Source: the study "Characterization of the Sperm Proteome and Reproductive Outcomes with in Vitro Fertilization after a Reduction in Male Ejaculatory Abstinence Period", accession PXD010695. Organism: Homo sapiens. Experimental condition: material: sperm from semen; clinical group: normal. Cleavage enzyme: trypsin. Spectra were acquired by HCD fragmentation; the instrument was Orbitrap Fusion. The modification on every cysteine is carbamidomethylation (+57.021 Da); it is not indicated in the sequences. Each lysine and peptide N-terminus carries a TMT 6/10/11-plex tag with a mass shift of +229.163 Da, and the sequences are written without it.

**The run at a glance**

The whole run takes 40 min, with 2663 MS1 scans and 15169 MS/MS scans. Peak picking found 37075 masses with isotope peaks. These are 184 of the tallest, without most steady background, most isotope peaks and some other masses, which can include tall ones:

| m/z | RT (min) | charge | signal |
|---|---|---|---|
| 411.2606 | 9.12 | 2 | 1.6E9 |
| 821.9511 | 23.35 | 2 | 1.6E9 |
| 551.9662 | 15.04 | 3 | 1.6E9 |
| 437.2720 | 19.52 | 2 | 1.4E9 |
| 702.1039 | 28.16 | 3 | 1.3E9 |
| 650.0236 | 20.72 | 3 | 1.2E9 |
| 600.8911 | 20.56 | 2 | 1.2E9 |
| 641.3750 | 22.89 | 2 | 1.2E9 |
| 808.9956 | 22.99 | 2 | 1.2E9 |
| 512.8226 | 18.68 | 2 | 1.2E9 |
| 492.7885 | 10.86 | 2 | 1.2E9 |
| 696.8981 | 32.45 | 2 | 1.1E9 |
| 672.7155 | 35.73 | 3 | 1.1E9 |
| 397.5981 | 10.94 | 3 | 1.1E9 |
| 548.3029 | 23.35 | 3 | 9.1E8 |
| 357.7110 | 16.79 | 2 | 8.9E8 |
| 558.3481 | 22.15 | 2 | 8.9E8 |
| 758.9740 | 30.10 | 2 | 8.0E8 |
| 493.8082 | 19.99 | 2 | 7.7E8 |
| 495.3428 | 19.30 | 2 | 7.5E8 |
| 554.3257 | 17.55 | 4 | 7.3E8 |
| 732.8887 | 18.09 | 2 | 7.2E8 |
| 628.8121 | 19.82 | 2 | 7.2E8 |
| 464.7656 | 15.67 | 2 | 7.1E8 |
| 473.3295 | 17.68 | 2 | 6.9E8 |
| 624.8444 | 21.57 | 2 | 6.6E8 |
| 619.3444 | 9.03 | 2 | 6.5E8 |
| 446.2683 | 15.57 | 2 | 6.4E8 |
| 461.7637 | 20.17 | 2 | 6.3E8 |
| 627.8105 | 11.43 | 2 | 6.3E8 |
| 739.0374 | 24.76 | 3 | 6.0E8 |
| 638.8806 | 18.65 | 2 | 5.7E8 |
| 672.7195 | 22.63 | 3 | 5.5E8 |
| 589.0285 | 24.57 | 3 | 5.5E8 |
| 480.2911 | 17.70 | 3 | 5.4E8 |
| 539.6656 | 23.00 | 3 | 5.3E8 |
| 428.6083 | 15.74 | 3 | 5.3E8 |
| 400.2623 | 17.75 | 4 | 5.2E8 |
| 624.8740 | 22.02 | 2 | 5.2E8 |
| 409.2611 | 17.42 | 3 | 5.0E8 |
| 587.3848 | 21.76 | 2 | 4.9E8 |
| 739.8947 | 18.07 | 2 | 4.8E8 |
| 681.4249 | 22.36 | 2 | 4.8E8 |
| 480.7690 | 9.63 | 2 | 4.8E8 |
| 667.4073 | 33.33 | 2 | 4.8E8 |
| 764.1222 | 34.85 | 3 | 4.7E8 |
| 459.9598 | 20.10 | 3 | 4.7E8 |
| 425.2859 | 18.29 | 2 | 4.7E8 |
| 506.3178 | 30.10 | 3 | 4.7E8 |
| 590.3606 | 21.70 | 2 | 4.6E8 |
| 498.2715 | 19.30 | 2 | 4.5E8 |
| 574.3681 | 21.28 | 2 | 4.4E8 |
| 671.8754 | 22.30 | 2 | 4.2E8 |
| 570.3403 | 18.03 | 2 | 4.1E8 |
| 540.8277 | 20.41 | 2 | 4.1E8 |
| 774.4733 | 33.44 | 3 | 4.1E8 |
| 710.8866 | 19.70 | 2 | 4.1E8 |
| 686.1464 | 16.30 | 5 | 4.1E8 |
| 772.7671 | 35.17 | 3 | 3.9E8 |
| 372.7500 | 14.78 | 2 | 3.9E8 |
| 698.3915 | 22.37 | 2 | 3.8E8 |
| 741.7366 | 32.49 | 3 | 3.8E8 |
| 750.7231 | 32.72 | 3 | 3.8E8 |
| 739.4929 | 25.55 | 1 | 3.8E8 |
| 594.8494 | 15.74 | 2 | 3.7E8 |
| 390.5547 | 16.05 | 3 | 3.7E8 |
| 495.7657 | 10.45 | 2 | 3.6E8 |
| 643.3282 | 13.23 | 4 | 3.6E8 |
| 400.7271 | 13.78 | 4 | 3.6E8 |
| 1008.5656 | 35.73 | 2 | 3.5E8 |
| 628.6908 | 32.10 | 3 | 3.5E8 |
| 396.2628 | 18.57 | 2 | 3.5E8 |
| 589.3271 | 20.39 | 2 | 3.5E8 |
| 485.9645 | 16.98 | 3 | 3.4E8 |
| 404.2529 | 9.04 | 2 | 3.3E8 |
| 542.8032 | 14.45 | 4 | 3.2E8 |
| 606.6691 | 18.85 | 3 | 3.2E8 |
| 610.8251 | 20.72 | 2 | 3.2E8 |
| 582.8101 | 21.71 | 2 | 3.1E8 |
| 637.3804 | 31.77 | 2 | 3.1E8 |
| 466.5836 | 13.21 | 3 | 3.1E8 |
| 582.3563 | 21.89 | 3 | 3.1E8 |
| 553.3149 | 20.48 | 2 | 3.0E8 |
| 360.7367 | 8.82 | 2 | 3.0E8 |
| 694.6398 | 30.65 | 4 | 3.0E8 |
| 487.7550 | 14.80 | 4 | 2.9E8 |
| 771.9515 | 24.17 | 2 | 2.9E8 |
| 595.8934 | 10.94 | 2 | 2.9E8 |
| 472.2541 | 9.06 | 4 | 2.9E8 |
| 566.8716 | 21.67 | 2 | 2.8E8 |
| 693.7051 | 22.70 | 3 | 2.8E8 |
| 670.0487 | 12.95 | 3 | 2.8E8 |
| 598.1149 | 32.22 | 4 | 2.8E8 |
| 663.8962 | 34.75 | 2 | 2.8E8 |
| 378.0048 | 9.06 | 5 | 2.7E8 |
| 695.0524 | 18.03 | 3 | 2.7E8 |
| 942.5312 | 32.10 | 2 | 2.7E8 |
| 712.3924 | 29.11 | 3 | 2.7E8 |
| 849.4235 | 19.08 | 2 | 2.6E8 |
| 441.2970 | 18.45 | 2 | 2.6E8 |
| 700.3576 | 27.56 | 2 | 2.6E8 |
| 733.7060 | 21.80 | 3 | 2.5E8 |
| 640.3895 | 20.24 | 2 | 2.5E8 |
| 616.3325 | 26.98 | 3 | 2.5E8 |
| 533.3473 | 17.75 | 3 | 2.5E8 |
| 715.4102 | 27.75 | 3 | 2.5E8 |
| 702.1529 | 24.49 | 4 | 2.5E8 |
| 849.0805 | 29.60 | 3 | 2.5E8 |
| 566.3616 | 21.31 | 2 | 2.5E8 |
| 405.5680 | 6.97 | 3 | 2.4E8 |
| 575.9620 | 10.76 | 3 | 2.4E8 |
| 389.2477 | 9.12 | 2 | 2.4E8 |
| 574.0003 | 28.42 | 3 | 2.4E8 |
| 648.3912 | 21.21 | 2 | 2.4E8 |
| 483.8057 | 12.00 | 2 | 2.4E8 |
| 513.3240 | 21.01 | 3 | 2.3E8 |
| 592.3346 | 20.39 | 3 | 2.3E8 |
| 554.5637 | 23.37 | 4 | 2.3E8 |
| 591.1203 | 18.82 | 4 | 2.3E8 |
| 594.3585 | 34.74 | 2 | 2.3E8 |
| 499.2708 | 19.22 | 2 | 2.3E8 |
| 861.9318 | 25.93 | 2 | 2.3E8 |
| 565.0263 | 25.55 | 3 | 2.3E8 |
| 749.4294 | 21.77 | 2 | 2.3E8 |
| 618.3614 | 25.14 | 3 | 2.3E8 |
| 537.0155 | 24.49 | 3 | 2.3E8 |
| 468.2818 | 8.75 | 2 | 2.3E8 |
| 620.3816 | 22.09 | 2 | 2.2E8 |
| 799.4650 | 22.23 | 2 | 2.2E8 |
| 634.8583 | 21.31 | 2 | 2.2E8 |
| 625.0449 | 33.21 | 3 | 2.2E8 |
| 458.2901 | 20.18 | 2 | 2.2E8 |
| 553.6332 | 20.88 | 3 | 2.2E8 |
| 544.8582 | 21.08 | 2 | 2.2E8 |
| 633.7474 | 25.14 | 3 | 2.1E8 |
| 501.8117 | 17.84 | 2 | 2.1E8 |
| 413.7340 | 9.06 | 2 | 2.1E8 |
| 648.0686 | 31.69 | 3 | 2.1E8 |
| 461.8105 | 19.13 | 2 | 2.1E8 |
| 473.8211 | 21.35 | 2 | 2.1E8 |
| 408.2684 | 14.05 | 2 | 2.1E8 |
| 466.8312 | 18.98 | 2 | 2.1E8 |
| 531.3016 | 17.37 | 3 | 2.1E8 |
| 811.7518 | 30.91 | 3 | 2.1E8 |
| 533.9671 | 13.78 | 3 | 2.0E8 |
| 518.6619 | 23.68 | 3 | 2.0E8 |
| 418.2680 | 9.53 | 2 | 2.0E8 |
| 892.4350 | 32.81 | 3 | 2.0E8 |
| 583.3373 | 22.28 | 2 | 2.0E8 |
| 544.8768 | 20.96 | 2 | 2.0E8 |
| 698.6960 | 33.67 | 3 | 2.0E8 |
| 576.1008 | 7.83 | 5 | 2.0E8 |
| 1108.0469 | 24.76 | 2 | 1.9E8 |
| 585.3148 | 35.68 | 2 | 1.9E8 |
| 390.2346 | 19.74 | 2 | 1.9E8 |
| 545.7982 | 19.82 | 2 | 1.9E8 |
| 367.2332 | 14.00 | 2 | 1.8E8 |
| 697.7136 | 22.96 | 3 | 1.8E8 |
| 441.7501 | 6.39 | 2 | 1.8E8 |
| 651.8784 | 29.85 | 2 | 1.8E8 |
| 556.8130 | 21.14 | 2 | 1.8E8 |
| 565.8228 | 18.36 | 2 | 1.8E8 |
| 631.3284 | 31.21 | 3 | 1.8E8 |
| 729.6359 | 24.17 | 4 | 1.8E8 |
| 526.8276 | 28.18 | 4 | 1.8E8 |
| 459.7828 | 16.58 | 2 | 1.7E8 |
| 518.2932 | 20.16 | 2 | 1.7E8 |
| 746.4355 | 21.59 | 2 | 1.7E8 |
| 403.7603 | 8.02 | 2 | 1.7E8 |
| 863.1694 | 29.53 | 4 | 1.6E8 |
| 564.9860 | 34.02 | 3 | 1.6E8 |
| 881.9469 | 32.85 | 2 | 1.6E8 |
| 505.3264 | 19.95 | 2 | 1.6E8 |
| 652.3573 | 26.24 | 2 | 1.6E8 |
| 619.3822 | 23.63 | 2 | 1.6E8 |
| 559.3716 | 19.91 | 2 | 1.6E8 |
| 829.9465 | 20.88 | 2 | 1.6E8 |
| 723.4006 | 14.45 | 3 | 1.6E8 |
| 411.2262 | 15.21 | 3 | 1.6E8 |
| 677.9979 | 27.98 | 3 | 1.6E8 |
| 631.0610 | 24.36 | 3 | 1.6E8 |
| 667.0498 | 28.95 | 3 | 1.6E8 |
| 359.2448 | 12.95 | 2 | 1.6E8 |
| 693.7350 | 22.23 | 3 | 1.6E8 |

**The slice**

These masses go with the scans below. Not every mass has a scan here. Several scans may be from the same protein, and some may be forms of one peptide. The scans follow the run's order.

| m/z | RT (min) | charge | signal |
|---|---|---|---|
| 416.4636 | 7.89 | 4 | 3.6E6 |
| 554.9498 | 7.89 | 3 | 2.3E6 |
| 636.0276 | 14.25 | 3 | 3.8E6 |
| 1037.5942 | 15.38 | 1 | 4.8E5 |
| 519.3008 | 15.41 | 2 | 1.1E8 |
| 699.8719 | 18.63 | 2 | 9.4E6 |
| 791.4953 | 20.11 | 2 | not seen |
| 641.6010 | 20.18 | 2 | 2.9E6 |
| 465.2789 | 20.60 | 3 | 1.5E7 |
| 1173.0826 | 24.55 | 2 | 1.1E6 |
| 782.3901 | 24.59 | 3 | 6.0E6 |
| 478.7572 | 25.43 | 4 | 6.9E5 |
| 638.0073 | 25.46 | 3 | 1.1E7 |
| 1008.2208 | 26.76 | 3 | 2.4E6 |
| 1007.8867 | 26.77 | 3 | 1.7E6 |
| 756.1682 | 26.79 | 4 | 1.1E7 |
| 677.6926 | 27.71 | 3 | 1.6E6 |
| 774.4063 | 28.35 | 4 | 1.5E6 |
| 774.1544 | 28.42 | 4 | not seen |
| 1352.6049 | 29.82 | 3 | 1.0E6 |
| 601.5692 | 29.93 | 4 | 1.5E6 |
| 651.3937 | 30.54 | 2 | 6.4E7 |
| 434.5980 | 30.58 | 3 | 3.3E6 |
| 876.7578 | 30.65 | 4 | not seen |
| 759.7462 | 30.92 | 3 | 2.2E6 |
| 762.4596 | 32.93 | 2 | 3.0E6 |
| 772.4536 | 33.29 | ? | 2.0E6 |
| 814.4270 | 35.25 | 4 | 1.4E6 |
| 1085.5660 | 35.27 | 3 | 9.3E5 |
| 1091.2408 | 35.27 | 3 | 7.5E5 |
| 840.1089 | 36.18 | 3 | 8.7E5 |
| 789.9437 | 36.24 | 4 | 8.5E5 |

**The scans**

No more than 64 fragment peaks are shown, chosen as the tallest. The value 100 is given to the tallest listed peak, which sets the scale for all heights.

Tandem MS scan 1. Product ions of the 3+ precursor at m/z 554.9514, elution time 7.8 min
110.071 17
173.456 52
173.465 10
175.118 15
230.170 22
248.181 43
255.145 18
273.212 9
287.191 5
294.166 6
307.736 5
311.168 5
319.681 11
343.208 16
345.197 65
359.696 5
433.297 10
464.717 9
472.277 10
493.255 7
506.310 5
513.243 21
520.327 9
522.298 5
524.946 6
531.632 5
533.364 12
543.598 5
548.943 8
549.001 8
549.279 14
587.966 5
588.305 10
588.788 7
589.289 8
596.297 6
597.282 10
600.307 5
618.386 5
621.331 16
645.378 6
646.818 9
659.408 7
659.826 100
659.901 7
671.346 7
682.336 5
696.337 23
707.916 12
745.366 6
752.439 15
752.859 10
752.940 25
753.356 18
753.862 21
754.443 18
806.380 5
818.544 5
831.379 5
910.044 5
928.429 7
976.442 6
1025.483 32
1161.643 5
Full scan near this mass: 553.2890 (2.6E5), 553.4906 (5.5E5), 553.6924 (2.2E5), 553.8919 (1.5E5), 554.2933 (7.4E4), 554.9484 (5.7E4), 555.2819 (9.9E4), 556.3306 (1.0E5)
Ions assigned: 175.118 is y1 +R, 343.208 is y3 +AP, 600.307 is y5 +QE, 671.346 is y6 +A, 831.379 is y7 +C, 928.429 is y8 +P, 464.717 is y8^2, 1025.483 is y9 +P, 513.243 is y9^2, 659.826 is y11^2 +HR, 345.197 is b1 +D, 319.681 is b3^2 +HR, 596.297 is b8^2, 696.337 is b10^2 +EA, 255.145 is y2-NH3, 621.331 is b3-NH3, 311.168 is b3-NH3^2, 359.696 is b4-NH3^2, 548.943 is precursor-H2O^3, 549.279 is precursor-NH3^3, 294.166 is int. HR, 110.071 is imm. H, 230.170 is whole tag
Top candidate: DHRPPCAQEAPR
Confidence in the match: near certain

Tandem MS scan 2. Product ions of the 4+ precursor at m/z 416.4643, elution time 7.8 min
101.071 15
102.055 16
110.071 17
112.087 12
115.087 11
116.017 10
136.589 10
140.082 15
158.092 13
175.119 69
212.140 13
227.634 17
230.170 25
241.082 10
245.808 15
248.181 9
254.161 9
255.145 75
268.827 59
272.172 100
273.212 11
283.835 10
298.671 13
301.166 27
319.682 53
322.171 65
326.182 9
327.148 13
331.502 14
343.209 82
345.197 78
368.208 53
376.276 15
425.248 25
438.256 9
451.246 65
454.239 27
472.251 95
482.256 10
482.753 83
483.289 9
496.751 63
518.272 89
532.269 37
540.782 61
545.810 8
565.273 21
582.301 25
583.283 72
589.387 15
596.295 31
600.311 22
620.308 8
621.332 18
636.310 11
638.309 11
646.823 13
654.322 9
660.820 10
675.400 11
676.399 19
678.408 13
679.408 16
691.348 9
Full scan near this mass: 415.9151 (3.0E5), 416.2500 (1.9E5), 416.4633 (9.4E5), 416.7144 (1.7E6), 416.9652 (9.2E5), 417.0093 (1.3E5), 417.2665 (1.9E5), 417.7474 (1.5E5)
Same neutral mass as scan 1, in a different charge state and at about the same time. The peaks in common include that scan's b1, b3^2, b8^2, y1, y3 and y5.
Ions assigned: 175.119 is y1 +R, 272.172 is y2 +P, 136.589 is y2^2, 343.209 is y3 +A, 472.251 is y4 +E, 600.311 is y5 +Q, 345.197 is b1 +D, 482.256 is b2 +H, 319.682 is b3^2 +R, 368.208 is b4^2 +P, 245.808 is b4^3, 496.751 is b6^2 +PC, 331.502 is b6^3, 532.269 is b7^2 +A, 596.295 is b8^2 +Q, 660.820 is b9^2 +E, 158.092 is y1-NH3, 254.161 is y2-H2O, 255.145 is y2-NH3, 326.182 is y3-NH3, 454.239 is y4-H2O, 582.301 is y5-H2O, 583.283 is y5-NH3, 654.322 is y6-NH3, 621.332 is b3-NH3, 101.071 is imm. Q, 102.055 is imm. E, 110.071 is imm. H, 112.087 is imm. R-NH3, 230.170 is whole tag
Top candidate: DHRPPCAQEAPR
Confidence in the match: near certain

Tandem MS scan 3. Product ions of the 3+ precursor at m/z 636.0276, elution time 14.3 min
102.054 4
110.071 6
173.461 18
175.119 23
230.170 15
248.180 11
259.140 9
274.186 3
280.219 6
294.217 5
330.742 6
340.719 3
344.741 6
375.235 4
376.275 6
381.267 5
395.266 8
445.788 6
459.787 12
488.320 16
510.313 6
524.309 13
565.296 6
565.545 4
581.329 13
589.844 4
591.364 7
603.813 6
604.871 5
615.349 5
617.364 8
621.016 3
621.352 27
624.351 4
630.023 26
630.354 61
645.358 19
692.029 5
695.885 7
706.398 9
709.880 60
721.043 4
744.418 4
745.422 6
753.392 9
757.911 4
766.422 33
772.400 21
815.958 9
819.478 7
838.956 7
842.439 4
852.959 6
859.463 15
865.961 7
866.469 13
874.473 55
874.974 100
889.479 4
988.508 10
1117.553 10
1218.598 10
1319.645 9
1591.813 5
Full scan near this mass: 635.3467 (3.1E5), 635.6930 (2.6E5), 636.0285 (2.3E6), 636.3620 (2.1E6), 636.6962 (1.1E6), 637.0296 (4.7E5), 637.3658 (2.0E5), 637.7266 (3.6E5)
Ions assigned: 175.119 is y1 +R, 375.235 is y3 +VT, 488.320 is y4 +L, 617.364 is y5 +E, 745.422 is y6 +Q, 859.463 is y7 +N, 988.508 is y8 +E, 1117.553 is y9 +E, 1218.598 is y10 +T, 1319.645 is y11 +T, 294.217 is b1^2 +K, 344.741 is b2^2 +T, 395.266 is b3^2 +T, 459.787 is b4^2 +E, 524.309 is b5^2 +E, 581.329 is b6^2 +N, 645.358 is b7^2 +Q, 709.880 is b8^2 +E, 766.422 is b9^2 +L, 815.958 is b10^2 +V, 259.140 is y2-NH3, 842.439 is y7-NH3, 757.911 is b9-NH3^2, 630.023 is precursor-H2O^3, 630.354 is precursor-NH3^3, 102.054 is imm. E, 230.170 is whole tag
Top candidate: KTTEENQELVTR
Confidence in the match: near certain

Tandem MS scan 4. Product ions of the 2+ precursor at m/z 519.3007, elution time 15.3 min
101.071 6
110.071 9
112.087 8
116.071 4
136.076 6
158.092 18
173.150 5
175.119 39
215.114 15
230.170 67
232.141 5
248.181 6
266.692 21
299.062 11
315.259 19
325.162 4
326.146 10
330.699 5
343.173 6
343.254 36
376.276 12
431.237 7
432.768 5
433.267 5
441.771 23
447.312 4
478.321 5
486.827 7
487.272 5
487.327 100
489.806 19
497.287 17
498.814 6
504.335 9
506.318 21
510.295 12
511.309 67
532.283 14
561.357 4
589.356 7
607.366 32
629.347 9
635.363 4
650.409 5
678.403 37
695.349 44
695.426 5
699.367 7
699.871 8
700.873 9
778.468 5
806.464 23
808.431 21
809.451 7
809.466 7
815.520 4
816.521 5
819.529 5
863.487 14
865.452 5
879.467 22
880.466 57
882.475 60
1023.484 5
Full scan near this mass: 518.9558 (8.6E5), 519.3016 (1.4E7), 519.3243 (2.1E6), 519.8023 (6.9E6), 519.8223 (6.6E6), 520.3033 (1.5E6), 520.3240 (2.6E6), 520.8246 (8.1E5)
Ions assigned: 175.119 is y1 +R, 232.141 is y2 +G, 431.237 is y4 +AQ, 532.283 is y5 +T, 695.349 is y6 +Y, 343.254 is b1 +L, 506.318 is b2 +Y, 607.366 is b3 +T, 678.403 is b4 +A, 806.464 is b5 +Q, 863.487 is b6 +G, 158.092 is y1-NH3, 215.114 is y2-NH3, 343.173 is y3-NH3, 589.356 is b3-H2O, 315.259 is a1, 478.321 is a2, 650.409 is a4, 778.468 is a5, 510.295 is precursor-H2O^2, 101.071 is imm. Q, 112.087 is imm. R-NH3, 136.076 is imm. Y, 230.170 is whole tag
Top candidate: LYTAQGR
Confidence in the match: near certain

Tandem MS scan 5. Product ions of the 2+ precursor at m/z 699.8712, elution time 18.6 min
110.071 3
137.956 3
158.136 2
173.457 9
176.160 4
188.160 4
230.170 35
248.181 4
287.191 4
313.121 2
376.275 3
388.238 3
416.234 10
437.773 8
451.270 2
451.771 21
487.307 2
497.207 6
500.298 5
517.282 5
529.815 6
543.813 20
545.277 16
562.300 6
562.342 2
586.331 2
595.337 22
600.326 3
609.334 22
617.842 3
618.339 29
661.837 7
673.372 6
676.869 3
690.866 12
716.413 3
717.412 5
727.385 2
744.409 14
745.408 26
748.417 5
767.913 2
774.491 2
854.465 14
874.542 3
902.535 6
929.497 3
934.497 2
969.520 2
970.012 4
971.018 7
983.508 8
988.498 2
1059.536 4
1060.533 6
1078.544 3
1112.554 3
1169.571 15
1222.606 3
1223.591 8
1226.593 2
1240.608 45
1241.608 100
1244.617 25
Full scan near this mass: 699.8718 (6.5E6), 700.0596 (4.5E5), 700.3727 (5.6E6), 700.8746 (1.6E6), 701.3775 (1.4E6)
Ions assigned: 313.121 is y2 +MY, 497.207 is y4 +PS, 854.465 is y5 +K, 983.508 is y6 +E, 1112.554 is y7 +E, 287.191 is b1 +G, 416.234 is b2 +E, 545.277 is b3 +E, 902.535 is b4 +K, 451.771 is b4^2, 500.298 is b5^2 +P, 543.813 is b6^2 +S, 609.334 is b7^2 +M, 600.326 is b7-H2O^2, 388.238 is a2, 517.282 is a3, 874.542 is a4, 690.866 is precursor-H2O^2, 230.170 is whole tag
Top candidate: GEEKPSMY
Confidence in the match: near certain

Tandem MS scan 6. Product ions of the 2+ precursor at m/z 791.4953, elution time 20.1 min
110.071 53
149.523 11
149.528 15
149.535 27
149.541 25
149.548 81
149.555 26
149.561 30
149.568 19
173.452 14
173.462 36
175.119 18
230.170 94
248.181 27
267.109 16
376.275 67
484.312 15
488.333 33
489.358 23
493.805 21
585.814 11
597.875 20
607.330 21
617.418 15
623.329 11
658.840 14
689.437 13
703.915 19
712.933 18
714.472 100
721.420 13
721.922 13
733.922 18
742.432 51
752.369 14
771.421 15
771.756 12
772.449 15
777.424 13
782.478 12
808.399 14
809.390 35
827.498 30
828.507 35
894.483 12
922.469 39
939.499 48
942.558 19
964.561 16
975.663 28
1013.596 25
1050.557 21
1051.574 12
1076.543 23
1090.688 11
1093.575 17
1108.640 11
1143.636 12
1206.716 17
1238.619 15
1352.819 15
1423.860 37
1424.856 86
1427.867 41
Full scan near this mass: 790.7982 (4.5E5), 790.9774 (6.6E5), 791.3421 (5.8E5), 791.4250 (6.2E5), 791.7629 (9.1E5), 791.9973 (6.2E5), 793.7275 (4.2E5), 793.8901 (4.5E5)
Ions assigned: 376.275 is y1 +K, 975.663 is y4 +KLE, 488.333 is y4^2, 1090.688 is y5 +D, 607.330 is b3 +YVD, 1206.716 is b6 +KLE, 230.170 is whole tag
Top candidate: YVDKLEK
Confidence in the match: very likely

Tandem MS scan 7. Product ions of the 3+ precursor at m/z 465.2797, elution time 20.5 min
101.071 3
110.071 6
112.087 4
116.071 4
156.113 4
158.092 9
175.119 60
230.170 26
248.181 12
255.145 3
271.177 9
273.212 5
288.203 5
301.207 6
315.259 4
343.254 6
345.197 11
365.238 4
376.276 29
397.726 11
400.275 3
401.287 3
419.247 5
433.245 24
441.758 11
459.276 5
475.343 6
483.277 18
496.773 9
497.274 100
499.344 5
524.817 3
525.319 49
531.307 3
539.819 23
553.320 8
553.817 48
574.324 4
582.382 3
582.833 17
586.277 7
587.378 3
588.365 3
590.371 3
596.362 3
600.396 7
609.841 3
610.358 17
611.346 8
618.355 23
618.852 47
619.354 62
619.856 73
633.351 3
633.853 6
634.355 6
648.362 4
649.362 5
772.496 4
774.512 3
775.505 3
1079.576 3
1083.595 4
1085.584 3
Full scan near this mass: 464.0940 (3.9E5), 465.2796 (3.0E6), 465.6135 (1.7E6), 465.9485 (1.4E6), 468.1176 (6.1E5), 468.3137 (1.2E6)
Ions assigned: 175.119 is y1 +R, 288.203 is y2 +L, 401.287 is y3 +L, 525.319 is y7^2, 345.197 is b1 +D, 497.274 is b5^2, 553.817 is b6^2 +L, 610.358 is b7^2 +L, 158.092 is y1-NH3, 271.177 is y2-NH3, 459.276 is precursor-H2O^3, 112.087 is imm. R-NH3, 230.170 is whole tag
Top candidate: DGKM[Oxidation]SLLR
Confidence in the match: toss-up

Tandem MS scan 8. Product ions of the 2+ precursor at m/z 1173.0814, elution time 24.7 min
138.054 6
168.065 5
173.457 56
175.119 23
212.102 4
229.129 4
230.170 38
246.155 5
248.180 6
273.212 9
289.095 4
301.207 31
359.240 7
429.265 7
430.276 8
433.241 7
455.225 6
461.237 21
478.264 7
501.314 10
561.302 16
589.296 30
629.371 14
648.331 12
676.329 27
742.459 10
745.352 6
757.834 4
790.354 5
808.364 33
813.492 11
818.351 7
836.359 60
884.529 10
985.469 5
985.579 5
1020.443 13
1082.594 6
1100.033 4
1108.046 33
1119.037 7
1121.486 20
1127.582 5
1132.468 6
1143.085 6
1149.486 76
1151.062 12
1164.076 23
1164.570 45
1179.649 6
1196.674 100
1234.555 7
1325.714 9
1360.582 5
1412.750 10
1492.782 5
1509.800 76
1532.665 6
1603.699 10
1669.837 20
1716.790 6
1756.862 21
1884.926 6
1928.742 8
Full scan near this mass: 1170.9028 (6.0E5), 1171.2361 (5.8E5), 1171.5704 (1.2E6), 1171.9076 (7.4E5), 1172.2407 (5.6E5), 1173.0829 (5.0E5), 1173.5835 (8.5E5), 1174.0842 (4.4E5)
Ions assigned: 175.119 is y1 +R, 246.155 is y2 +A, 359.240 is y3 +L, 430.276 is y4 +A, 501.314 is y5 +A, 629.371 is y6 +Q, 742.459 is y7 +L, 813.492 is y8 +A, 884.529 is y9 +A, 985.579 is y10 +T, 1196.674 is y12 +PN, 1325.714 is y13 +E, 1412.750 is y14 +S, 1509.800 is y15 +P, 1669.837 is y16 +C, 1756.862 is y17 +S, 1884.926 is y18 +Q, 301.207 is b1 +A, 461.237 is b2 +C, 589.296 is b3 +Q, 676.329 is b4 +S, 836.359 is b5 +C, 1020.443 is b7 +PS, 1149.486 is b8 +E, 1360.582 is b10 +PN, 1532.665 is b12 +TA, 1603.699 is b13 +A, 1716.790 is b14 +L, 229.129 is y2-NH3, 1082.594 is y11-NH3, 1179.649 is y12-NH3, 1492.782 is y15-NH3, 818.351 is b5-H2O, 1132.468 is b8-NH3, 273.212 is a1, 433.241 is a2, 561.302 is a3, 648.331 is a4, 808.364 is a5, 1121.486 is a8, 1164.076 is precursor-H2O^2, 1164.570 is precursor-NH3^2, 212.102 is int. PN, 289.095 is int. CQ, 455.225 is int. PNTAA, 230.170 is whole tag
Top candidate: ACQSCPSEPNTAALQAALAR
Confidence in the match: near certain

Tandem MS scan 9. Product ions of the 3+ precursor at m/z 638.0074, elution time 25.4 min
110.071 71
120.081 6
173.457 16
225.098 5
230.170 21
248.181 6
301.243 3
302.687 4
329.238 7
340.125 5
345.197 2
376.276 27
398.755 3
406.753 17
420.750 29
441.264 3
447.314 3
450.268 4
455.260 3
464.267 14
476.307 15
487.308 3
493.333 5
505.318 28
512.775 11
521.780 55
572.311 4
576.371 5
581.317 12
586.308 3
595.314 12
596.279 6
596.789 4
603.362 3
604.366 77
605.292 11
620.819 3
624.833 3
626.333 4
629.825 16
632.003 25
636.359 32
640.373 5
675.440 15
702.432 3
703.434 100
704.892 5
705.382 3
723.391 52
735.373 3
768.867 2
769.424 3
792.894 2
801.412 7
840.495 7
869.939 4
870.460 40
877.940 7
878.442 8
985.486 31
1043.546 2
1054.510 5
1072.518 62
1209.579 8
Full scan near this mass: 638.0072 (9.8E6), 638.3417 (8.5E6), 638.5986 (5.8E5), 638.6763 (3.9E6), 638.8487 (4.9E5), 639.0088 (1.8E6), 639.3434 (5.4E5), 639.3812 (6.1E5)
Ions assigned: 376.276 is y1 +K, 505.318 is y2 +E, 636.359 is y3 +M, 723.391 is y4 +S, 870.460 is y5 +F, 985.486 is y6 +D, 1072.518 is y7 +S, 1209.579 is y8 +H, 605.292 is y8^2, 329.238 is b1 +V, 476.307 is b2 +F, 604.366 is b3 +Q, 703.434 is b4 +V, 840.495 is b5 +H, 420.750 is b5^2, 464.267 is b6^2 +S, 521.780 is b7^2 +D, 595.314 is b8^2 +F, 768.867 is b11^2 +SME, 487.308 is y2-H2O, 705.382 is y4-H2O, 1054.510 is y7-H2O, 455.260 is b6-H2O^2, 512.775 is b7-H2O^2, 586.308 is b8-H2O^2, 629.825 is b9-H2O^2, 301.243 is a1, 576.371 is a3, 675.440 is a4, 632.003 is precursor-H2O^3, 225.098 is int. HS, 340.125 is int. HSD, 110.071 is imm. H, 120.081 is imm. F, 230.170 is whole tag
Top candidate: VFQVHSDFSMEK
Confidence in the match: near certain

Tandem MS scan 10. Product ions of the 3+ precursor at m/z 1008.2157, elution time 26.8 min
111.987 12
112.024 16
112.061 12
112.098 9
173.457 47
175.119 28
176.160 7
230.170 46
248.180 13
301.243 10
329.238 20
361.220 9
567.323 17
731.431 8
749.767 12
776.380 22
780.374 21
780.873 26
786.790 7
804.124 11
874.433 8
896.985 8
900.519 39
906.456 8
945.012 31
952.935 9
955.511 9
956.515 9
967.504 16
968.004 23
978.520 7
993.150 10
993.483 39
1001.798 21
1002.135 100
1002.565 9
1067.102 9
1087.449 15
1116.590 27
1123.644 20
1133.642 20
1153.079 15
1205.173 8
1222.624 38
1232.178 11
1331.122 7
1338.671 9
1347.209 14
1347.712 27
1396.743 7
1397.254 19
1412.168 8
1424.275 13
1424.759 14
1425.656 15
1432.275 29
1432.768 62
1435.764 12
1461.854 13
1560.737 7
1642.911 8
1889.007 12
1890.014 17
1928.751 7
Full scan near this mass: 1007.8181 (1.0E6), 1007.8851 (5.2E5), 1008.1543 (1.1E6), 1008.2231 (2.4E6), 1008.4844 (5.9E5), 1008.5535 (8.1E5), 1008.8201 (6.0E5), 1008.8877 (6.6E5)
Ions assigned: 175.119 is y1 +R, 1222.624 is y9, 1889.007 is y13, 945.012 is y13^2, 1347.209 is y18^2, 329.238 is b1 +V, 776.380 is b5, 1133.642 is b6 +K, 567.323 is b6^2, 900.519 is b10^2, 1067.102 is b13^2 +LGY, 1123.644 is b14^2 +I, 1205.173 is b15^2 +Y, 1424.275 is b18^2 +FYQ, 301.243 is a1, 230.170 is whole tag, 1347.712 is y18^2+i, 1890.014 is y13+i
Top candidate: VCASEKPPKDLGYIYFYQR as its M+1 isotope
Confidence in the match: likely

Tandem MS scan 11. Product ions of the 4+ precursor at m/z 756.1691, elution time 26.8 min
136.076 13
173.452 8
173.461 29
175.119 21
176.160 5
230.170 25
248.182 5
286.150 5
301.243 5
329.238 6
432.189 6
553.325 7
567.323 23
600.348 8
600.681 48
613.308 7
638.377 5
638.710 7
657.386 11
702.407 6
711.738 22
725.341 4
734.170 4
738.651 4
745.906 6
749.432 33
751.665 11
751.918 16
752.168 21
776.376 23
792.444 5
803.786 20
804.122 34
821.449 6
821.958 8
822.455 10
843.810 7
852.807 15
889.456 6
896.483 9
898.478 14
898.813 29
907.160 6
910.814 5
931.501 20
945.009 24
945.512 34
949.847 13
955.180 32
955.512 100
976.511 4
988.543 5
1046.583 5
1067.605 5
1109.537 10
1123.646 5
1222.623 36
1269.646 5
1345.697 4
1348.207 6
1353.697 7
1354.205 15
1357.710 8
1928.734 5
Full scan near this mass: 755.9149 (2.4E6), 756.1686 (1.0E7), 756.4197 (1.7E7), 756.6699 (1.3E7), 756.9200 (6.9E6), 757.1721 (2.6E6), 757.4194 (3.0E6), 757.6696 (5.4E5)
Ions assigned: 175.119 is y1 +R, 613.308 is y4 +FYQ, 889.456 is y6 +IY, 1109.537 is y8 +GY, 1222.623 is y9 +L, 896.483 is y12^2 +PKD, 945.009 is y13^2 +P, 792.444 is y15^3 +EK, 821.449 is y16^3 +S, 898.478 is y18^3 +CA, 329.238 is b1 +V, 776.376 is b5, 567.323 is b6^2 +K, 600.681 is b10^3, 638.377 is b11^3 +L, 657.386 is b12^3 +G, 711.738 is b13^3 +Y, 1123.646 is b14^2 +I, 749.432 is b14^3, 803.786 is b15^3 +Y, 852.807 is b16^3 +F, 907.160 is b17^3 +Y, 949.847 is b18^3 +Q, 286.150 is y2-NH3, 301.243 is a1, 751.665 is precursor-H2O^4, 751.918 is precursor-NH3^4, 136.076 is imm. Y, 230.170 is whole tag, 638.710 is b11^3+i, 752.168 is precursor-NH3^4+i, 804.122 is b15^3+i, 898.813 is y18^3+i, 945.512 is y13^2+i
Top candidate: VCASEKPPKDLGYIYFYQR
Confidence in the match: near certain

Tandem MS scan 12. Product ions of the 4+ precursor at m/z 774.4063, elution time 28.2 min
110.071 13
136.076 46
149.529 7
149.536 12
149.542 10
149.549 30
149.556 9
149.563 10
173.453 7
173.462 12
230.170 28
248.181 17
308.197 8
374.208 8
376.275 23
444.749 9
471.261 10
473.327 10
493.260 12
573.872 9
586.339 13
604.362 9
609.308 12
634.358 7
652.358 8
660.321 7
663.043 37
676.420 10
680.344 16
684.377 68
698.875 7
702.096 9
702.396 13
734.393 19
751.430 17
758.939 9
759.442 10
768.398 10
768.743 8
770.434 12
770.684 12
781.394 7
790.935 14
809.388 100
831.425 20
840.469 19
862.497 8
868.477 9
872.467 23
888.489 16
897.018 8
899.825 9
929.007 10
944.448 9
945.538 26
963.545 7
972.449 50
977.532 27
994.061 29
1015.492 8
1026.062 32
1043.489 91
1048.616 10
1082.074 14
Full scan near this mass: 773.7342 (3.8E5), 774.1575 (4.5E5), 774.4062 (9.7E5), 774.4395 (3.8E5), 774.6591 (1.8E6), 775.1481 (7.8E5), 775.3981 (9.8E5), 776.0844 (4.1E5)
Ions assigned: 376.275 is y1 +K, 634.358 is y3 +EE, 698.875 is y7^2, 734.393 is y8^2 +A, 790.935 is y9^2 +I, 872.467 is y10^2 +Y, 929.007 is y11^2 +I, 977.532 is y12^2 +P, 1026.062 is y13^2 +P, 684.377 is y13^3, 609.308 is b3 +YSE, 680.344 is b4 +A, 809.388 is b5 +E, 972.449 is b6 +Y, 1043.489 is b7 +A, 702.396 is y8-CH4SO^2, 758.939 is y9-CH4SO^2, 840.469 is y10-CH4SO^2, 945.538 is y12-CH4SO^2, 994.061 is y13-CH4SO^2, 781.394 is a5, 1015.492 is a7, 308.197 is int. PPI, 374.208 is int. PIY, 471.261 is int. PPIY, 136.076 is imm. Y, 230.170 is whole tag, 759.442 is y9-CH4SO^2+i
Top candidate: YSEAEYAPPIYIAEM[Oxidation]EKEEK as its M+1 isotope
Confidence in the match: near certain

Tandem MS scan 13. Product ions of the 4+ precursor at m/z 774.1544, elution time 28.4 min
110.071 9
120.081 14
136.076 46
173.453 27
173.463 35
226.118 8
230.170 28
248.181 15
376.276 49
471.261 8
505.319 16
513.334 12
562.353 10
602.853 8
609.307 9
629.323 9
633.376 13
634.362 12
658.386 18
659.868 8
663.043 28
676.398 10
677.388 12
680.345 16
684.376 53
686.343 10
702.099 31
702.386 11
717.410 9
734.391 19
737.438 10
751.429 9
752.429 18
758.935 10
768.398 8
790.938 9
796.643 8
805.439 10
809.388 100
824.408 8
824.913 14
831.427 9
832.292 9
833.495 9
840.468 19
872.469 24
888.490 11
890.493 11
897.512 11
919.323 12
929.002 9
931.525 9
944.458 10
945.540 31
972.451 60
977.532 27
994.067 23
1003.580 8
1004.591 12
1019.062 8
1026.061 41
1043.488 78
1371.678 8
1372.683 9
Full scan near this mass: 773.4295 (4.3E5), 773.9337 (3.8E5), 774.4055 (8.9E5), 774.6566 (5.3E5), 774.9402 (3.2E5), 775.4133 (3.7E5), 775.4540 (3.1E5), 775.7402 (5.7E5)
Ions assigned: 376.276 is y1 +K, 505.319 is y2 +E, 634.362 is y3 +E, 734.391 is y8^2, 790.938 is y9^2 +I, 872.469 is y10^2 +Y, 929.002 is y11^2 +I, 977.532 is y12^2 +P, 1026.061 is y13^2 +P, 684.376 is y13^3, 609.307 is b3 +YSE, 680.345 is b4 +A, 809.388 is b5 +E, 972.451 is b6 +Y, 1043.488 is b7 +A, 758.935 is y9-CH4SO^2, 840.468 is y10-CH4SO^2, 945.540 is y12-CH4SO^2, 994.067 is y13-CH4SO^2, 944.458 is a6, 471.261 is int. PPIY, 136.076 is imm. Y, 230.170 is whole tag
Top candidate: YSEAEYAPPIYIAEM[Oxidation]EKEEK
Confidence in the match: near certain

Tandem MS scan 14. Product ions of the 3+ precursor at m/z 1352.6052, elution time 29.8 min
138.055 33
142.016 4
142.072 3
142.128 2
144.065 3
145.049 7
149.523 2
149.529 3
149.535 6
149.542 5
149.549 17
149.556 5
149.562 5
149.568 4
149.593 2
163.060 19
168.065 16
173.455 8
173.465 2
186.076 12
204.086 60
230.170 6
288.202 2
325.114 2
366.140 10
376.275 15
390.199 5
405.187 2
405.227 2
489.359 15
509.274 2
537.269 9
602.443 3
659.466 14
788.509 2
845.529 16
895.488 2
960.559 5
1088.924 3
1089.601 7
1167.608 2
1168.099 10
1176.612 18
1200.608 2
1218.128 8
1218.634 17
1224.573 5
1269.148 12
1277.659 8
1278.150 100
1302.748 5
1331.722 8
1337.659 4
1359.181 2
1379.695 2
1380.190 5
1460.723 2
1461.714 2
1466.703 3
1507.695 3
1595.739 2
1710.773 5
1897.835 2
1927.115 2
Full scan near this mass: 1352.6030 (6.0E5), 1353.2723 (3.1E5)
Ions assigned: 376.275 is y1 +K, 489.359 is y2 +L, 602.443 is y3 +L, 659.466 is y4 +G, 788.509 is y5 +E, 845.529 is y6 +G, 960.559 is y7 +D, 1089.601 is y8 +E, 1218.634 is y9 +E, 1331.722 is y10 +I, 390.199 is b1 +C, 537.269 is b2 +F, 1507.695 is b11, 509.274 is a2, 138.055 is HexNAc fragment oxonium, 144.065 is HexNAc fragment oxonium, 168.065 is HexNAc-2H2O oxonium, 186.076 is HexNAc-H2O oxonium, 204.086 is HexNAc oxonium, 366.140 is HexHexNAc oxonium, 1176.612 is Y0^2, 1278.150 is Y1^2, 1379.695 is Y2^2, 1460.723 is Y3^2, 230.170 is whole tag, 1380.190 is Y2^2+i
Top candidate: CFPN[Glycan:HexNAc2Hex8]SSVIEEDGEGLLK as its M+1 isotope
Confidence in the match: very likely

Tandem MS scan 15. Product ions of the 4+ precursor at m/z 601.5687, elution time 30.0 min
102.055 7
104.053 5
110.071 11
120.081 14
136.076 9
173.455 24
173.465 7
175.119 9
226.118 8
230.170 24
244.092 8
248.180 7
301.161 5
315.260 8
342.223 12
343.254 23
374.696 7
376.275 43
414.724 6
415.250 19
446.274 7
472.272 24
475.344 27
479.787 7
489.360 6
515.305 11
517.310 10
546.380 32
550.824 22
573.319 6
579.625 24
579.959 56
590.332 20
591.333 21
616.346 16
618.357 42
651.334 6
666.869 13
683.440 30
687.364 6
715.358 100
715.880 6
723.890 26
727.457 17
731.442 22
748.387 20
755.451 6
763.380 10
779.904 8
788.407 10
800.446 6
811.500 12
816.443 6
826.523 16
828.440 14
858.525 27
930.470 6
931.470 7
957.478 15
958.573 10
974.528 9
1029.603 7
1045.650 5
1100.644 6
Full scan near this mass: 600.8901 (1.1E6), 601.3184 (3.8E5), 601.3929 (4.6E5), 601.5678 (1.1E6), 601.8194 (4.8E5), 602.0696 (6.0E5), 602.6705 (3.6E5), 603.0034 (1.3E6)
Ions assigned: 376.275 is y1 +K, 475.344 is y2 +V, 546.380 is y3 +A, 683.440 is y4 +H, 342.223 is y4^2, 811.500 is y5 +Q, 958.573 is y6 +F, 479.787 is y6^2, 1029.603 is y7 +A, 515.305 is y7^2, 1100.644 is y8 +A, 550.824 is y8^2, 616.346 is y9^2 +M, 666.869 is y10^2 +T, 723.890 is y11^2 +N, 788.407 is y12^2 +E, 415.250 is b3 +GGA, 472.272 is b4 +G, 715.358 is b6 +EN, 828.440 is b7 +L, 957.478 is b8 +E, 779.904 is y12-NH3^2, 687.364 is a6, 800.446 is a7, 244.092 is int. EN, 102.055 is imm. E, 104.053 is imm. M, 110.071 is imm. H, 120.081 is imm. F, 230.170 is whole tag
Top candidate: GGAGENLENTMAAFQHAVK
Confidence in the match: near certain

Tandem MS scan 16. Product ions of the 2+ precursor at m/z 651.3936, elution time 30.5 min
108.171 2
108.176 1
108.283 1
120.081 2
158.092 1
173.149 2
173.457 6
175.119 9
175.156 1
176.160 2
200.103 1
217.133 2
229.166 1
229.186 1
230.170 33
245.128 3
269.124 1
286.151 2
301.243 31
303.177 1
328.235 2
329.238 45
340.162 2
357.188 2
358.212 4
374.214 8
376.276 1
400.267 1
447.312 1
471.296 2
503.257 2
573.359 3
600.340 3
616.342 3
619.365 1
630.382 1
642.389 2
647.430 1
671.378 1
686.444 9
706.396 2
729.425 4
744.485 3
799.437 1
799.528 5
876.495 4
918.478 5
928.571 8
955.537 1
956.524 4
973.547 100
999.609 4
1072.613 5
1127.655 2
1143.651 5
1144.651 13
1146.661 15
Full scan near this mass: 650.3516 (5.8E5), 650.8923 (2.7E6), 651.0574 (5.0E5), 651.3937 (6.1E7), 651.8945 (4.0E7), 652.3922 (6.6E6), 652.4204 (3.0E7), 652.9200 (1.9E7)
Ions assigned: 175.119 is y1 +R, 303.177 is y2 +Q, 374.214 is y3 +A, 503.257 is y4 +E, 616.342 is y5 +L, 729.425 is y6 +L, 876.495 is y7 +F, 973.547 is y8 +P, 329.238 is b1 +V, 573.359 is b3 +PF, 686.444 is b4 +L, 799.528 is b5 +L, 928.571 is b6 +E, 999.609 is b7 +A, 158.092 is y1-NH3, 286.151 is y2-NH3, 357.188 is y3-NH3, 955.537 is y8-H2O, 956.524 is y8-NH3, 301.243 is a1, 642.389 is precursor-H2O^2, 200.103 is int. AQ, 217.133 is int. PF-CO, 245.128 is int. PF, 358.212 is int. PFL, 471.296 is int. PFLL, 600.340 is int. PFLLE, 671.378 is int. PFLLEA, 120.081 is imm. F, 230.170 is whole tag
Top candidate: VPFLLEAQR
Confidence in the match: near certain

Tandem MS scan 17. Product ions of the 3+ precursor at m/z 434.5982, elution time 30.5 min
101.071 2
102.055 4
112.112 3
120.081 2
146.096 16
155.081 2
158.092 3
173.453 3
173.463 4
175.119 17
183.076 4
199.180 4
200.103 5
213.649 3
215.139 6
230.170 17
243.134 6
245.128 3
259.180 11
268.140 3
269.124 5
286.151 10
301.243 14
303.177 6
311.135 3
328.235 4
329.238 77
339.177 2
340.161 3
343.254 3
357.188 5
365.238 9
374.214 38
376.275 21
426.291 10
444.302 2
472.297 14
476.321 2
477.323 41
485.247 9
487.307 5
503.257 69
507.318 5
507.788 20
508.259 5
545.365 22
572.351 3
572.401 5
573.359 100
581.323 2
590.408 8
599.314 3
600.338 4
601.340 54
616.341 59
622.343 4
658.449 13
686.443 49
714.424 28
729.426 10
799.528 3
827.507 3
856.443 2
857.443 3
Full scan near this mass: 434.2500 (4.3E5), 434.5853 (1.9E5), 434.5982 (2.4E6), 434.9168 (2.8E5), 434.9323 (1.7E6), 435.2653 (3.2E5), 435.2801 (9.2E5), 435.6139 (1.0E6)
The same neutral mass as scan 16, at another charge and at about the same time. Recurring here: that scan's b4, b5, y1, y2, y3, y4, y5 and y6.
Ions assigned: 175.119 is y1 +R, 303.177 is y2 +Q, 374.214 is y3 +A, 503.257 is y4 +E, 616.341 is y5 +L, 729.426 is y6 +L, 329.238 is b1 +V, 426.291 is b2 +P, 573.359 is b3 +F, 686.443 is b4 +L, 799.528 is b5 +L, 158.092 is y1-NH3, 286.151 is y2-NH3, 357.188 is y3-NH3, 485.247 is y4-H2O, 599.314 is y5-NH3, 301.243 is a1, 545.365 is a3, 658.449 is a4, 200.103 is int. AQ, 215.139 is int. LE-CO, 243.134 is int. LE, 245.128 is int. PF, 600.338 is int. PFLLE, 101.071 is imm. Q, 102.055 is imm. E, 120.081 is imm. F, 230.170 is whole tag
Top candidate: VPFLLEAQR
Confidence in the match: near certain

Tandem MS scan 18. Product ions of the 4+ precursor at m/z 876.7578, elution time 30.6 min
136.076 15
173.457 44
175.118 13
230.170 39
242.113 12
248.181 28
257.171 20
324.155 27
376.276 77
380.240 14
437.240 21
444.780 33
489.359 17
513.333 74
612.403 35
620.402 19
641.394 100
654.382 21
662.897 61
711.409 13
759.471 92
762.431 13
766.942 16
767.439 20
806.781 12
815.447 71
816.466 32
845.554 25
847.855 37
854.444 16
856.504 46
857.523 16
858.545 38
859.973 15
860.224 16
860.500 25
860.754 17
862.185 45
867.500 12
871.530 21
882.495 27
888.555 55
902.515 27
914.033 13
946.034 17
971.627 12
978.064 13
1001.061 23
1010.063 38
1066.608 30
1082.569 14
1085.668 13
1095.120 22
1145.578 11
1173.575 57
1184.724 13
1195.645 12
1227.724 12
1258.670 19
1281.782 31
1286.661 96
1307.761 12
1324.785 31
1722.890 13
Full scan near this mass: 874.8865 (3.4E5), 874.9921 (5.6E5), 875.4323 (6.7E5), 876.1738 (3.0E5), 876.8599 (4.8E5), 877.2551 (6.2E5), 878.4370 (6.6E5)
Ions assigned: 376.276 is y1 +K, 513.333 is y2 +H, 257.171 is y2^2, 612.403 is y3 +V, 759.471 is y4 +F, 380.240 is y4^2, 858.545 is y5 +V, 971.627 is y6 +L, 1085.668 is y7 +N, 856.504 is b6, 766.942 is b10^2, 902.515 is b13^2 +VTA, 946.034 is b14^2 +S, 1010.063 is b15^2 +Q, 1066.608 is b16^2 +L, 1095.120 is b17^2 +G, 1001.061 is b15-H2O^2, 860.500 is precursor-CH4SO^4, 230.170 is whole tag, 767.439 is b10^2+i, 860.754 is precursor-CH4SO^4+i
Top candidate: VAILDDKTAM[Oxidation]VTASQLGQTNLVFVHK as its M+1 isotope
Confidence in the match: near certain

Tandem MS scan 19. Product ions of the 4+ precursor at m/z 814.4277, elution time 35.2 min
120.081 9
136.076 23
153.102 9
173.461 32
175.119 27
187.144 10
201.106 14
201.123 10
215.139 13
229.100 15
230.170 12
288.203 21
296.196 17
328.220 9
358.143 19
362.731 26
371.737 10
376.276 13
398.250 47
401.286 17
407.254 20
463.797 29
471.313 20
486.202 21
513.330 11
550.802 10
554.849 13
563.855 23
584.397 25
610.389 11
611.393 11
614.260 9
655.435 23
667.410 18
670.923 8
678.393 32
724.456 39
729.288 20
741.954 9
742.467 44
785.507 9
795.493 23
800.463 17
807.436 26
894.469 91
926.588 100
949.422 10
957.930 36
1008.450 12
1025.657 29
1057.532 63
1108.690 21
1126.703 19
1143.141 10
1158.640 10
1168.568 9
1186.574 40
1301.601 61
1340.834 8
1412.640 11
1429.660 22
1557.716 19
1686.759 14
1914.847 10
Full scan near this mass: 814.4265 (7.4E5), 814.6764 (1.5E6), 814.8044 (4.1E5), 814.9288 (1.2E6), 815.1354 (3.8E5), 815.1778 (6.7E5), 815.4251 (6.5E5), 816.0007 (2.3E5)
Ions assigned: 175.119 is y1 +R, 288.203 is y2 +L, 401.286 is y3 +I, 678.393 is y5 +NY, 807.436 is y6 +E, 894.469 is y7 +S, 1057.532 is y8 +Y, 1186.574 is y9 +E, 1301.601 is y10 +D, 1429.660 is y11 +Q, 1557.716 is y12 +Q, 1686.759 is y13 +E, 1914.847 is y15 +PM, 957.930 is y15^2, 1008.450 is y16^2 +T, 471.313 is b2 +LQ, 584.397 is b3 +L, 655.435 is b4 +A, 742.467 is b5 +S, 926.588 is b7 +AI, 1025.657 is b8 +V, 1126.703 is b9 +T, 1340.834 is b11 +LT, 1168.568 is y9-H2O, 1412.640 is y11-NH3, 949.422 is y15-NH3^2, 724.456 is b5-H2O, 795.493 is b6-H2O, 1108.690 is b9-H2O, 187.144 is int. TL-CO, 201.106 is int. PM-CO, 201.123 is int. VT, 215.139 is int. TL, 229.100 is int. PM, 358.143 is int. PME, 486.202 is int. PMEQ, 614.260 is int. PMEQQ, 729.288 is int. PMEQQD, 136.076 is imm. Y, 230.170 is whole tag
Top candidate: LQLASAIVTLTPMEQQDEYSENYILR
Confidence in the match: near certain

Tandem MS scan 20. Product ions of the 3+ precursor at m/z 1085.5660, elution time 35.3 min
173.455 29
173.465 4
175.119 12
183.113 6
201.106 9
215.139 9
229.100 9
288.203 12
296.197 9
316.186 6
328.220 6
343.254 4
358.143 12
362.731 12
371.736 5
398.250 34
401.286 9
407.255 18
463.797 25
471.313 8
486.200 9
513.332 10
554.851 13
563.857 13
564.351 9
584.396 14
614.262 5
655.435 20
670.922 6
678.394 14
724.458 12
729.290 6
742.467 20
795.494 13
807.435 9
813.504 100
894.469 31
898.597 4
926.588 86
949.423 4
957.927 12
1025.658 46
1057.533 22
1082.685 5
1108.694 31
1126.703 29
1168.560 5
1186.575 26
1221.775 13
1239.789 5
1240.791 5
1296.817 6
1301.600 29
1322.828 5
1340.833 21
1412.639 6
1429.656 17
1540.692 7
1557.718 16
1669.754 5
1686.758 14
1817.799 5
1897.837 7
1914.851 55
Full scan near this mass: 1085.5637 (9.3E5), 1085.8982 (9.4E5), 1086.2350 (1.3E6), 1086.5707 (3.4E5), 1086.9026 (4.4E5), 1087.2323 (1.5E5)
Same neutral mass as scan 19, at another charge and at about the same time. Shared peaks include scan 19's y8, y9, y10, y11, y12, y13, y15 and y15^2.
Ions assigned: 175.119 is y1 +R, 288.203 is y2 +L, 401.286 is y3 +I, 564.351 is y4 +Y, 678.394 is y5 +N, 807.435 is y6 +E, 894.469 is y7 +S, 1057.533 is y8 +Y, 1186.575 is y9 +E, 1301.600 is y10 +D, 1429.656 is y11 +Q, 1557.718 is y12 +Q, 1686.758 is y13 +E, 1817.799 is y14 +M, 1914.851 is y15 +P, 957.927 is y15^2, 343.254 is b1 +L, 471.313 is b2 +Q, 584.396 is b3 +L, 655.435 is b4 +A, 742.467 is b5 +S, 813.504 is b6 +A, 926.588 is b7 +I, 1025.658 is b8 +V, 1126.703 is b9 +T, 1239.789 is b10 +L, 1340.833 is b11 +T, 1168.560 is y9-H2O, 1412.639 is y11-NH3, 1540.692 is y12-NH3, 1897.837 is y15-NH3, 949.423 is y15-NH3^2, 724.458 is b5-H2O, 795.494 is b6-H2O, 1108.694 is b9-H2O, 1221.775 is b10-H2O, 1322.828 is b11-H2O, 898.597 is a7, 201.106 is int. PM-CO, 215.139 is int. TL, 229.100 is int. PM, 316.186 is int. TLT, 358.143 is int. PME, 486.200 is int. PMEQ, 614.262 is int. PMEQQ, 729.290 is int. PMEQQD, 1240.791 is b10+i
Top candidate: LQLASAIVTLTPMEQQDEYSENYILR
Confidence in the match: near certain

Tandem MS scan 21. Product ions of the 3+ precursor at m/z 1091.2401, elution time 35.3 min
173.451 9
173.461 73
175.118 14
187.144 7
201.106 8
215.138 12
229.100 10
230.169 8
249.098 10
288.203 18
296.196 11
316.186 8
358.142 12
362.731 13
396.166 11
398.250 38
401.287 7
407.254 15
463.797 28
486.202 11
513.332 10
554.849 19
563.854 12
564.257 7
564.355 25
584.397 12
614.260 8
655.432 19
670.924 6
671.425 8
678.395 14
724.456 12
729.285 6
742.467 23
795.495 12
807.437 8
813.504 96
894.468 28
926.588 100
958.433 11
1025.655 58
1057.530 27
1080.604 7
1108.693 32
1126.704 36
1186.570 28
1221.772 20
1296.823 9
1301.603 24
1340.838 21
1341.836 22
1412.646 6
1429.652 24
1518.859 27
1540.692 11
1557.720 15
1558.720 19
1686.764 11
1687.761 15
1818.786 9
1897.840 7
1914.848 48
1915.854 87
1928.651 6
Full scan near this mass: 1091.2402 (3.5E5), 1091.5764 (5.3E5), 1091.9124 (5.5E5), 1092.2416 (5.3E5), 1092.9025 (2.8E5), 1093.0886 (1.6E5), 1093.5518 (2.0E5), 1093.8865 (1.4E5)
Ions assigned: 175.118 is y1 +R, 288.203 is y2 +L, 401.287 is y3 +I, 564.355 is y4 +Y, 678.395 is y5 +N, 807.437 is y6 +E, 894.468 is y7 +S, 1057.530 is y8 +Y, 1186.570 is y9 +E, 1301.603 is y10 +D, 1429.652 is y11 +Q, 1557.720 is y12 +Q, 1686.764 is y13 +E, 584.397 is b3 +LQL, 655.432 is b4 +A, 742.467 is b5 +S, 813.504 is b6 +A, 926.588 is b7 +I, 1025.655 is b8 +V, 1126.704 is b9 +T, 1340.838 is b11 +LT, 1412.646 is y11-NH3, 1540.692 is y12-NH3, 724.456 is b5-H2O, 795.495 is b6-H2O, 1108.693 is b9-H2O, 1221.772 is b10-H2O, 187.144 is int. TL-CO, 215.138 is int. TL, 316.186 is int. TLT, 230.169 is whole tag, 1341.836 is b11+i, 1558.720 is y12+i, 1687.761 is y13+i
Top candidate: LQLASAIVTLTPM[Oxidation]EQQDEYSENYILR as its M+1 isotope
Confidence in the match: very likely

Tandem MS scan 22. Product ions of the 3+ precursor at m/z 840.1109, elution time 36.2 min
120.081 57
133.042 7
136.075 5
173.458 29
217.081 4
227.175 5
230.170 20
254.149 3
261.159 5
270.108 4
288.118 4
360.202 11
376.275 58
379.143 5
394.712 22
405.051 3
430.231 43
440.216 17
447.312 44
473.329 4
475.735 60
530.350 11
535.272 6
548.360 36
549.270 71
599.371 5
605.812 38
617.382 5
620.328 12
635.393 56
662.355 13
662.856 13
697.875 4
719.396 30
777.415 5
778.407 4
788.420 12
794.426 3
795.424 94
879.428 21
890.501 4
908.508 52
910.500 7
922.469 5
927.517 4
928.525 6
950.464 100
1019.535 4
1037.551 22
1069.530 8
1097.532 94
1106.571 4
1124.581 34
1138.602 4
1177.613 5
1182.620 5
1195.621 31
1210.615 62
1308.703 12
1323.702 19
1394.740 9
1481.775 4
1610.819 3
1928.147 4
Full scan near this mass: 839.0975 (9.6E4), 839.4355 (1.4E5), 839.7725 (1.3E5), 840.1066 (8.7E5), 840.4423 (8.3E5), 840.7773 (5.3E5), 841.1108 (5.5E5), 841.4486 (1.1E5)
Ions assigned: 376.275 is y1 +K, 447.312 is y2 +A, 548.360 is y3 +T, 635.393 is y4 +S, 795.424 is y5 +C, 908.508 is y6 +I, 1037.551 is y7 +E, 1124.581 is y8 +S, 1195.621 is y9 +A, 1308.703 is y10 +I, 620.328 is b4, 719.396 is b5 +V, 879.428 is b6 +C, 950.464 is b7 +A, 1097.532 is b8 +F, 1210.615 is b9 +L, 1323.702 is b10 +I, 1394.740 is b11 +A, 1481.775 is b12 +S, 1610.819 is b13 +E, 530.350 is y3-H2O, 617.382 is y4-H2O, 777.415 is y5-H2O, 890.501 is y6-H2O, 1019.535 is y7-H2O, 1106.571 is y8-H2O, 1177.613 is y9-H2O, 922.469 is a7, 1182.620 is a9, 217.081 is int. SE, 227.175 is int. LI, 261.159 is int. FL, 270.108 is int. ASE-H2O, 288.118 is int. ASE, 379.143 is int. CAF, 120.081 is imm. F, 133.042 is imm. C(cam), 230.170 is whole tag
Top candidate: TGTMVCAFLIASEICSTAK
Confidence in the match: near certain

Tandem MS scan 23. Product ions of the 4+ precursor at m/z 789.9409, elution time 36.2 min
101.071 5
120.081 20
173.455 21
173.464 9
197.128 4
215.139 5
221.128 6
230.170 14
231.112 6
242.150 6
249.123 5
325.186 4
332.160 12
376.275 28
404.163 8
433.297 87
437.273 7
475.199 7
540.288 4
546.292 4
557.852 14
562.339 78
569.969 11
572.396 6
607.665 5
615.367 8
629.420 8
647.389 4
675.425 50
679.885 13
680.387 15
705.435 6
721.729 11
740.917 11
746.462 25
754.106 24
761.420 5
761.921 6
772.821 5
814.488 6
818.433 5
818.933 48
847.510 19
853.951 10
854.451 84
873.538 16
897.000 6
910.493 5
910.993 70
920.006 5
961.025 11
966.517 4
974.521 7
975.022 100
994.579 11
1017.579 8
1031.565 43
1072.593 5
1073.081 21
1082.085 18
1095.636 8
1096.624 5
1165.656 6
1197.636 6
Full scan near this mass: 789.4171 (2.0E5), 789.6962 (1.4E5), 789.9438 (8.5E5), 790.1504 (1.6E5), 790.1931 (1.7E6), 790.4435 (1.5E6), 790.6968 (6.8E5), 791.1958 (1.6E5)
Ions assigned: 376.275 is y1 +K, 433.297 is y2 +G, 562.339 is y3 +E, 675.425 is y4 +L, 746.462 is y5 +A, 847.510 is y6 +T, 994.579 is y7 +F, 557.852 is b6^2, 615.367 is b7^2 +D, 679.885 is b8^2 +E, 761.420 is b9^2 +Y, 818.933 is b10^2 +D, 854.451 is b11^2 +A, 910.993 is b12^2 +L, 975.022 is b13^2 +Q, 1031.565 is b14^2 +I, 1082.085 is b15^2 +T, 966.517 is b13-NH3^2, 1073.081 is b15-H2O^2, 1197.636 is b17-NH3^2, 197.128 is int. TL-H2O, 215.139 is int. TL, 221.128 is int. TF-CO, 231.112 is int. TF-H2O, 242.150 is int. LQ, 249.123 is int. TF, 572.396 is int. TLK, 101.071 is imm. Q, 120.081 is imm. F, 230.170 is whole tag, 680.387 is b8^2+i, 761.921 is b9^2+i
Top candidate: ANQTLKDEYDALQITFTALEGK
Confidence in the match: near certain

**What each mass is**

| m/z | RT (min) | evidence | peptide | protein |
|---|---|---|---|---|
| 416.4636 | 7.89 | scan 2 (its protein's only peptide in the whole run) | DHRPPCAQEAPR | SQSTM1 (rests on one peptide) |
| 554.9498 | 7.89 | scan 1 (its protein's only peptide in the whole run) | DHRPPCAQEAPR | SQSTM1 (rests on one peptide) |
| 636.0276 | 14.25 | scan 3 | KTTEENQELVTR | ATG16L1 |
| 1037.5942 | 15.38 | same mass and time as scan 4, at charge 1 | LYTAQGR | NUP210L |
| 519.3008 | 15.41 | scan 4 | LYTAQGR | NUP210L |
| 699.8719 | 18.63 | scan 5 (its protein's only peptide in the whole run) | GEEKPSMY | PSME2 (rests on one peptide) |
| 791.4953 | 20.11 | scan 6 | YVDKLEK | USP5 |
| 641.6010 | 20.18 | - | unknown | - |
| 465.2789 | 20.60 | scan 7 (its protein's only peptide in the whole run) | DGKM[Oxidation]SLLR (only a guess) | TRIM47, if the peptide is right (rests on one peptide) |
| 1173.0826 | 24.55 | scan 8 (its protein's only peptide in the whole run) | ACQSCPSEPNTAALQAALAR | IPO4 (rests on one peptide) |
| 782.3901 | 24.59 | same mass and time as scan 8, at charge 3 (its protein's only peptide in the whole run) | ACQSCPSEPNTAALQAALAR | IPO4 (rests on one peptide) |
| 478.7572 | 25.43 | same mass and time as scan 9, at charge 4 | VFQVHSDFSMEK | NUP210L |
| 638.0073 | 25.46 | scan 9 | VFQVHSDFSMEK | NUP210L |
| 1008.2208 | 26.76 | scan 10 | VCASEKPPKDLGYIYFYQR as its M+1 isotope (uncertain) | USP5, if the peptide is right |
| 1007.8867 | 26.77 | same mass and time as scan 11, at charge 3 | VCASEKPPKDLGYIYFYQR | USP5 |
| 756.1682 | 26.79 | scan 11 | VCASEKPPKDLGYIYFYQR | USP5 |
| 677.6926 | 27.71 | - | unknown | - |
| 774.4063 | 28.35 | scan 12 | YSEAEYAPPIYIAEM[Oxidation]EKEEK as its M+1 isotope | NUP210L |
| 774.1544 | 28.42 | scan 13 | YSEAEYAPPIYIAEM[Oxidation]EKEEK | NUP210L |
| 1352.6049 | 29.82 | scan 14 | CFPN[Glycan:HexNAc2Hex8]SSVIEEDGEGLLK as its M+1 isotope | NUP210L |
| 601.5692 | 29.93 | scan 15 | GGAGENLENTMAAFQHAVK | GDPD1 |
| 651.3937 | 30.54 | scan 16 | VPFLLEAQR | NUP210L |
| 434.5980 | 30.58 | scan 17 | VPFLLEAQR | NUP210L |
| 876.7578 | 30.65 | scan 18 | VAILDDKTAM[Oxidation]VTASQLGQTNLVFVHK as its M+1 isotope | NUP210L |
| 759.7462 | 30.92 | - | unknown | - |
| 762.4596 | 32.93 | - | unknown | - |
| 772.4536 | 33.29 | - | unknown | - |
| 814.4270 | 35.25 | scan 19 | LQLASAIVTLTPMEQQDEYSENYILR | NUP210L |
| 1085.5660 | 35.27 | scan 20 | LQLASAIVTLTPMEQQDEYSENYILR | NUP210L |
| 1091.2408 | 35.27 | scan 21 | LQLASAIVTLTPM[Oxidation]EQQDEYSENYILR as its M+1 isotope | NUP210L |
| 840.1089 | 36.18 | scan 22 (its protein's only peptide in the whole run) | TGTMVCAFLIASEICSTAK | TPTE (rests on one peptide) |
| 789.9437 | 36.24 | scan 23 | ANQTLKDEYDALQITFTALEGK | ATG16L1 |

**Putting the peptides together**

- Scans 3 and 23: 2 peptides of Autophagy-related protein 16-1 (ATG16L1, Q676U5). These scans cover residues 158-179 and 182-193 of its 607 residues.
- Scans 4, 9, 12, 13, 14, 16, 17, 18, 19, 20 and 21: 7 peptides of Nuclear pore membrane glycoprotein 210-like (NUP210L, Q5VU65). These scans cover residues 55-63, 193-212, 311-336, 1026-1051, 1329-1345, 1389-1395 and 1632-1643 of its 1888 residues.
- Scans 6 and 11: 2 peptides of Ubiquitin carboxyl-terminal hydrolase 5 (USP5, P45974). These scans cover residues 354-360 and 837-855 of its 858 residues. Scan 10 may belong here too.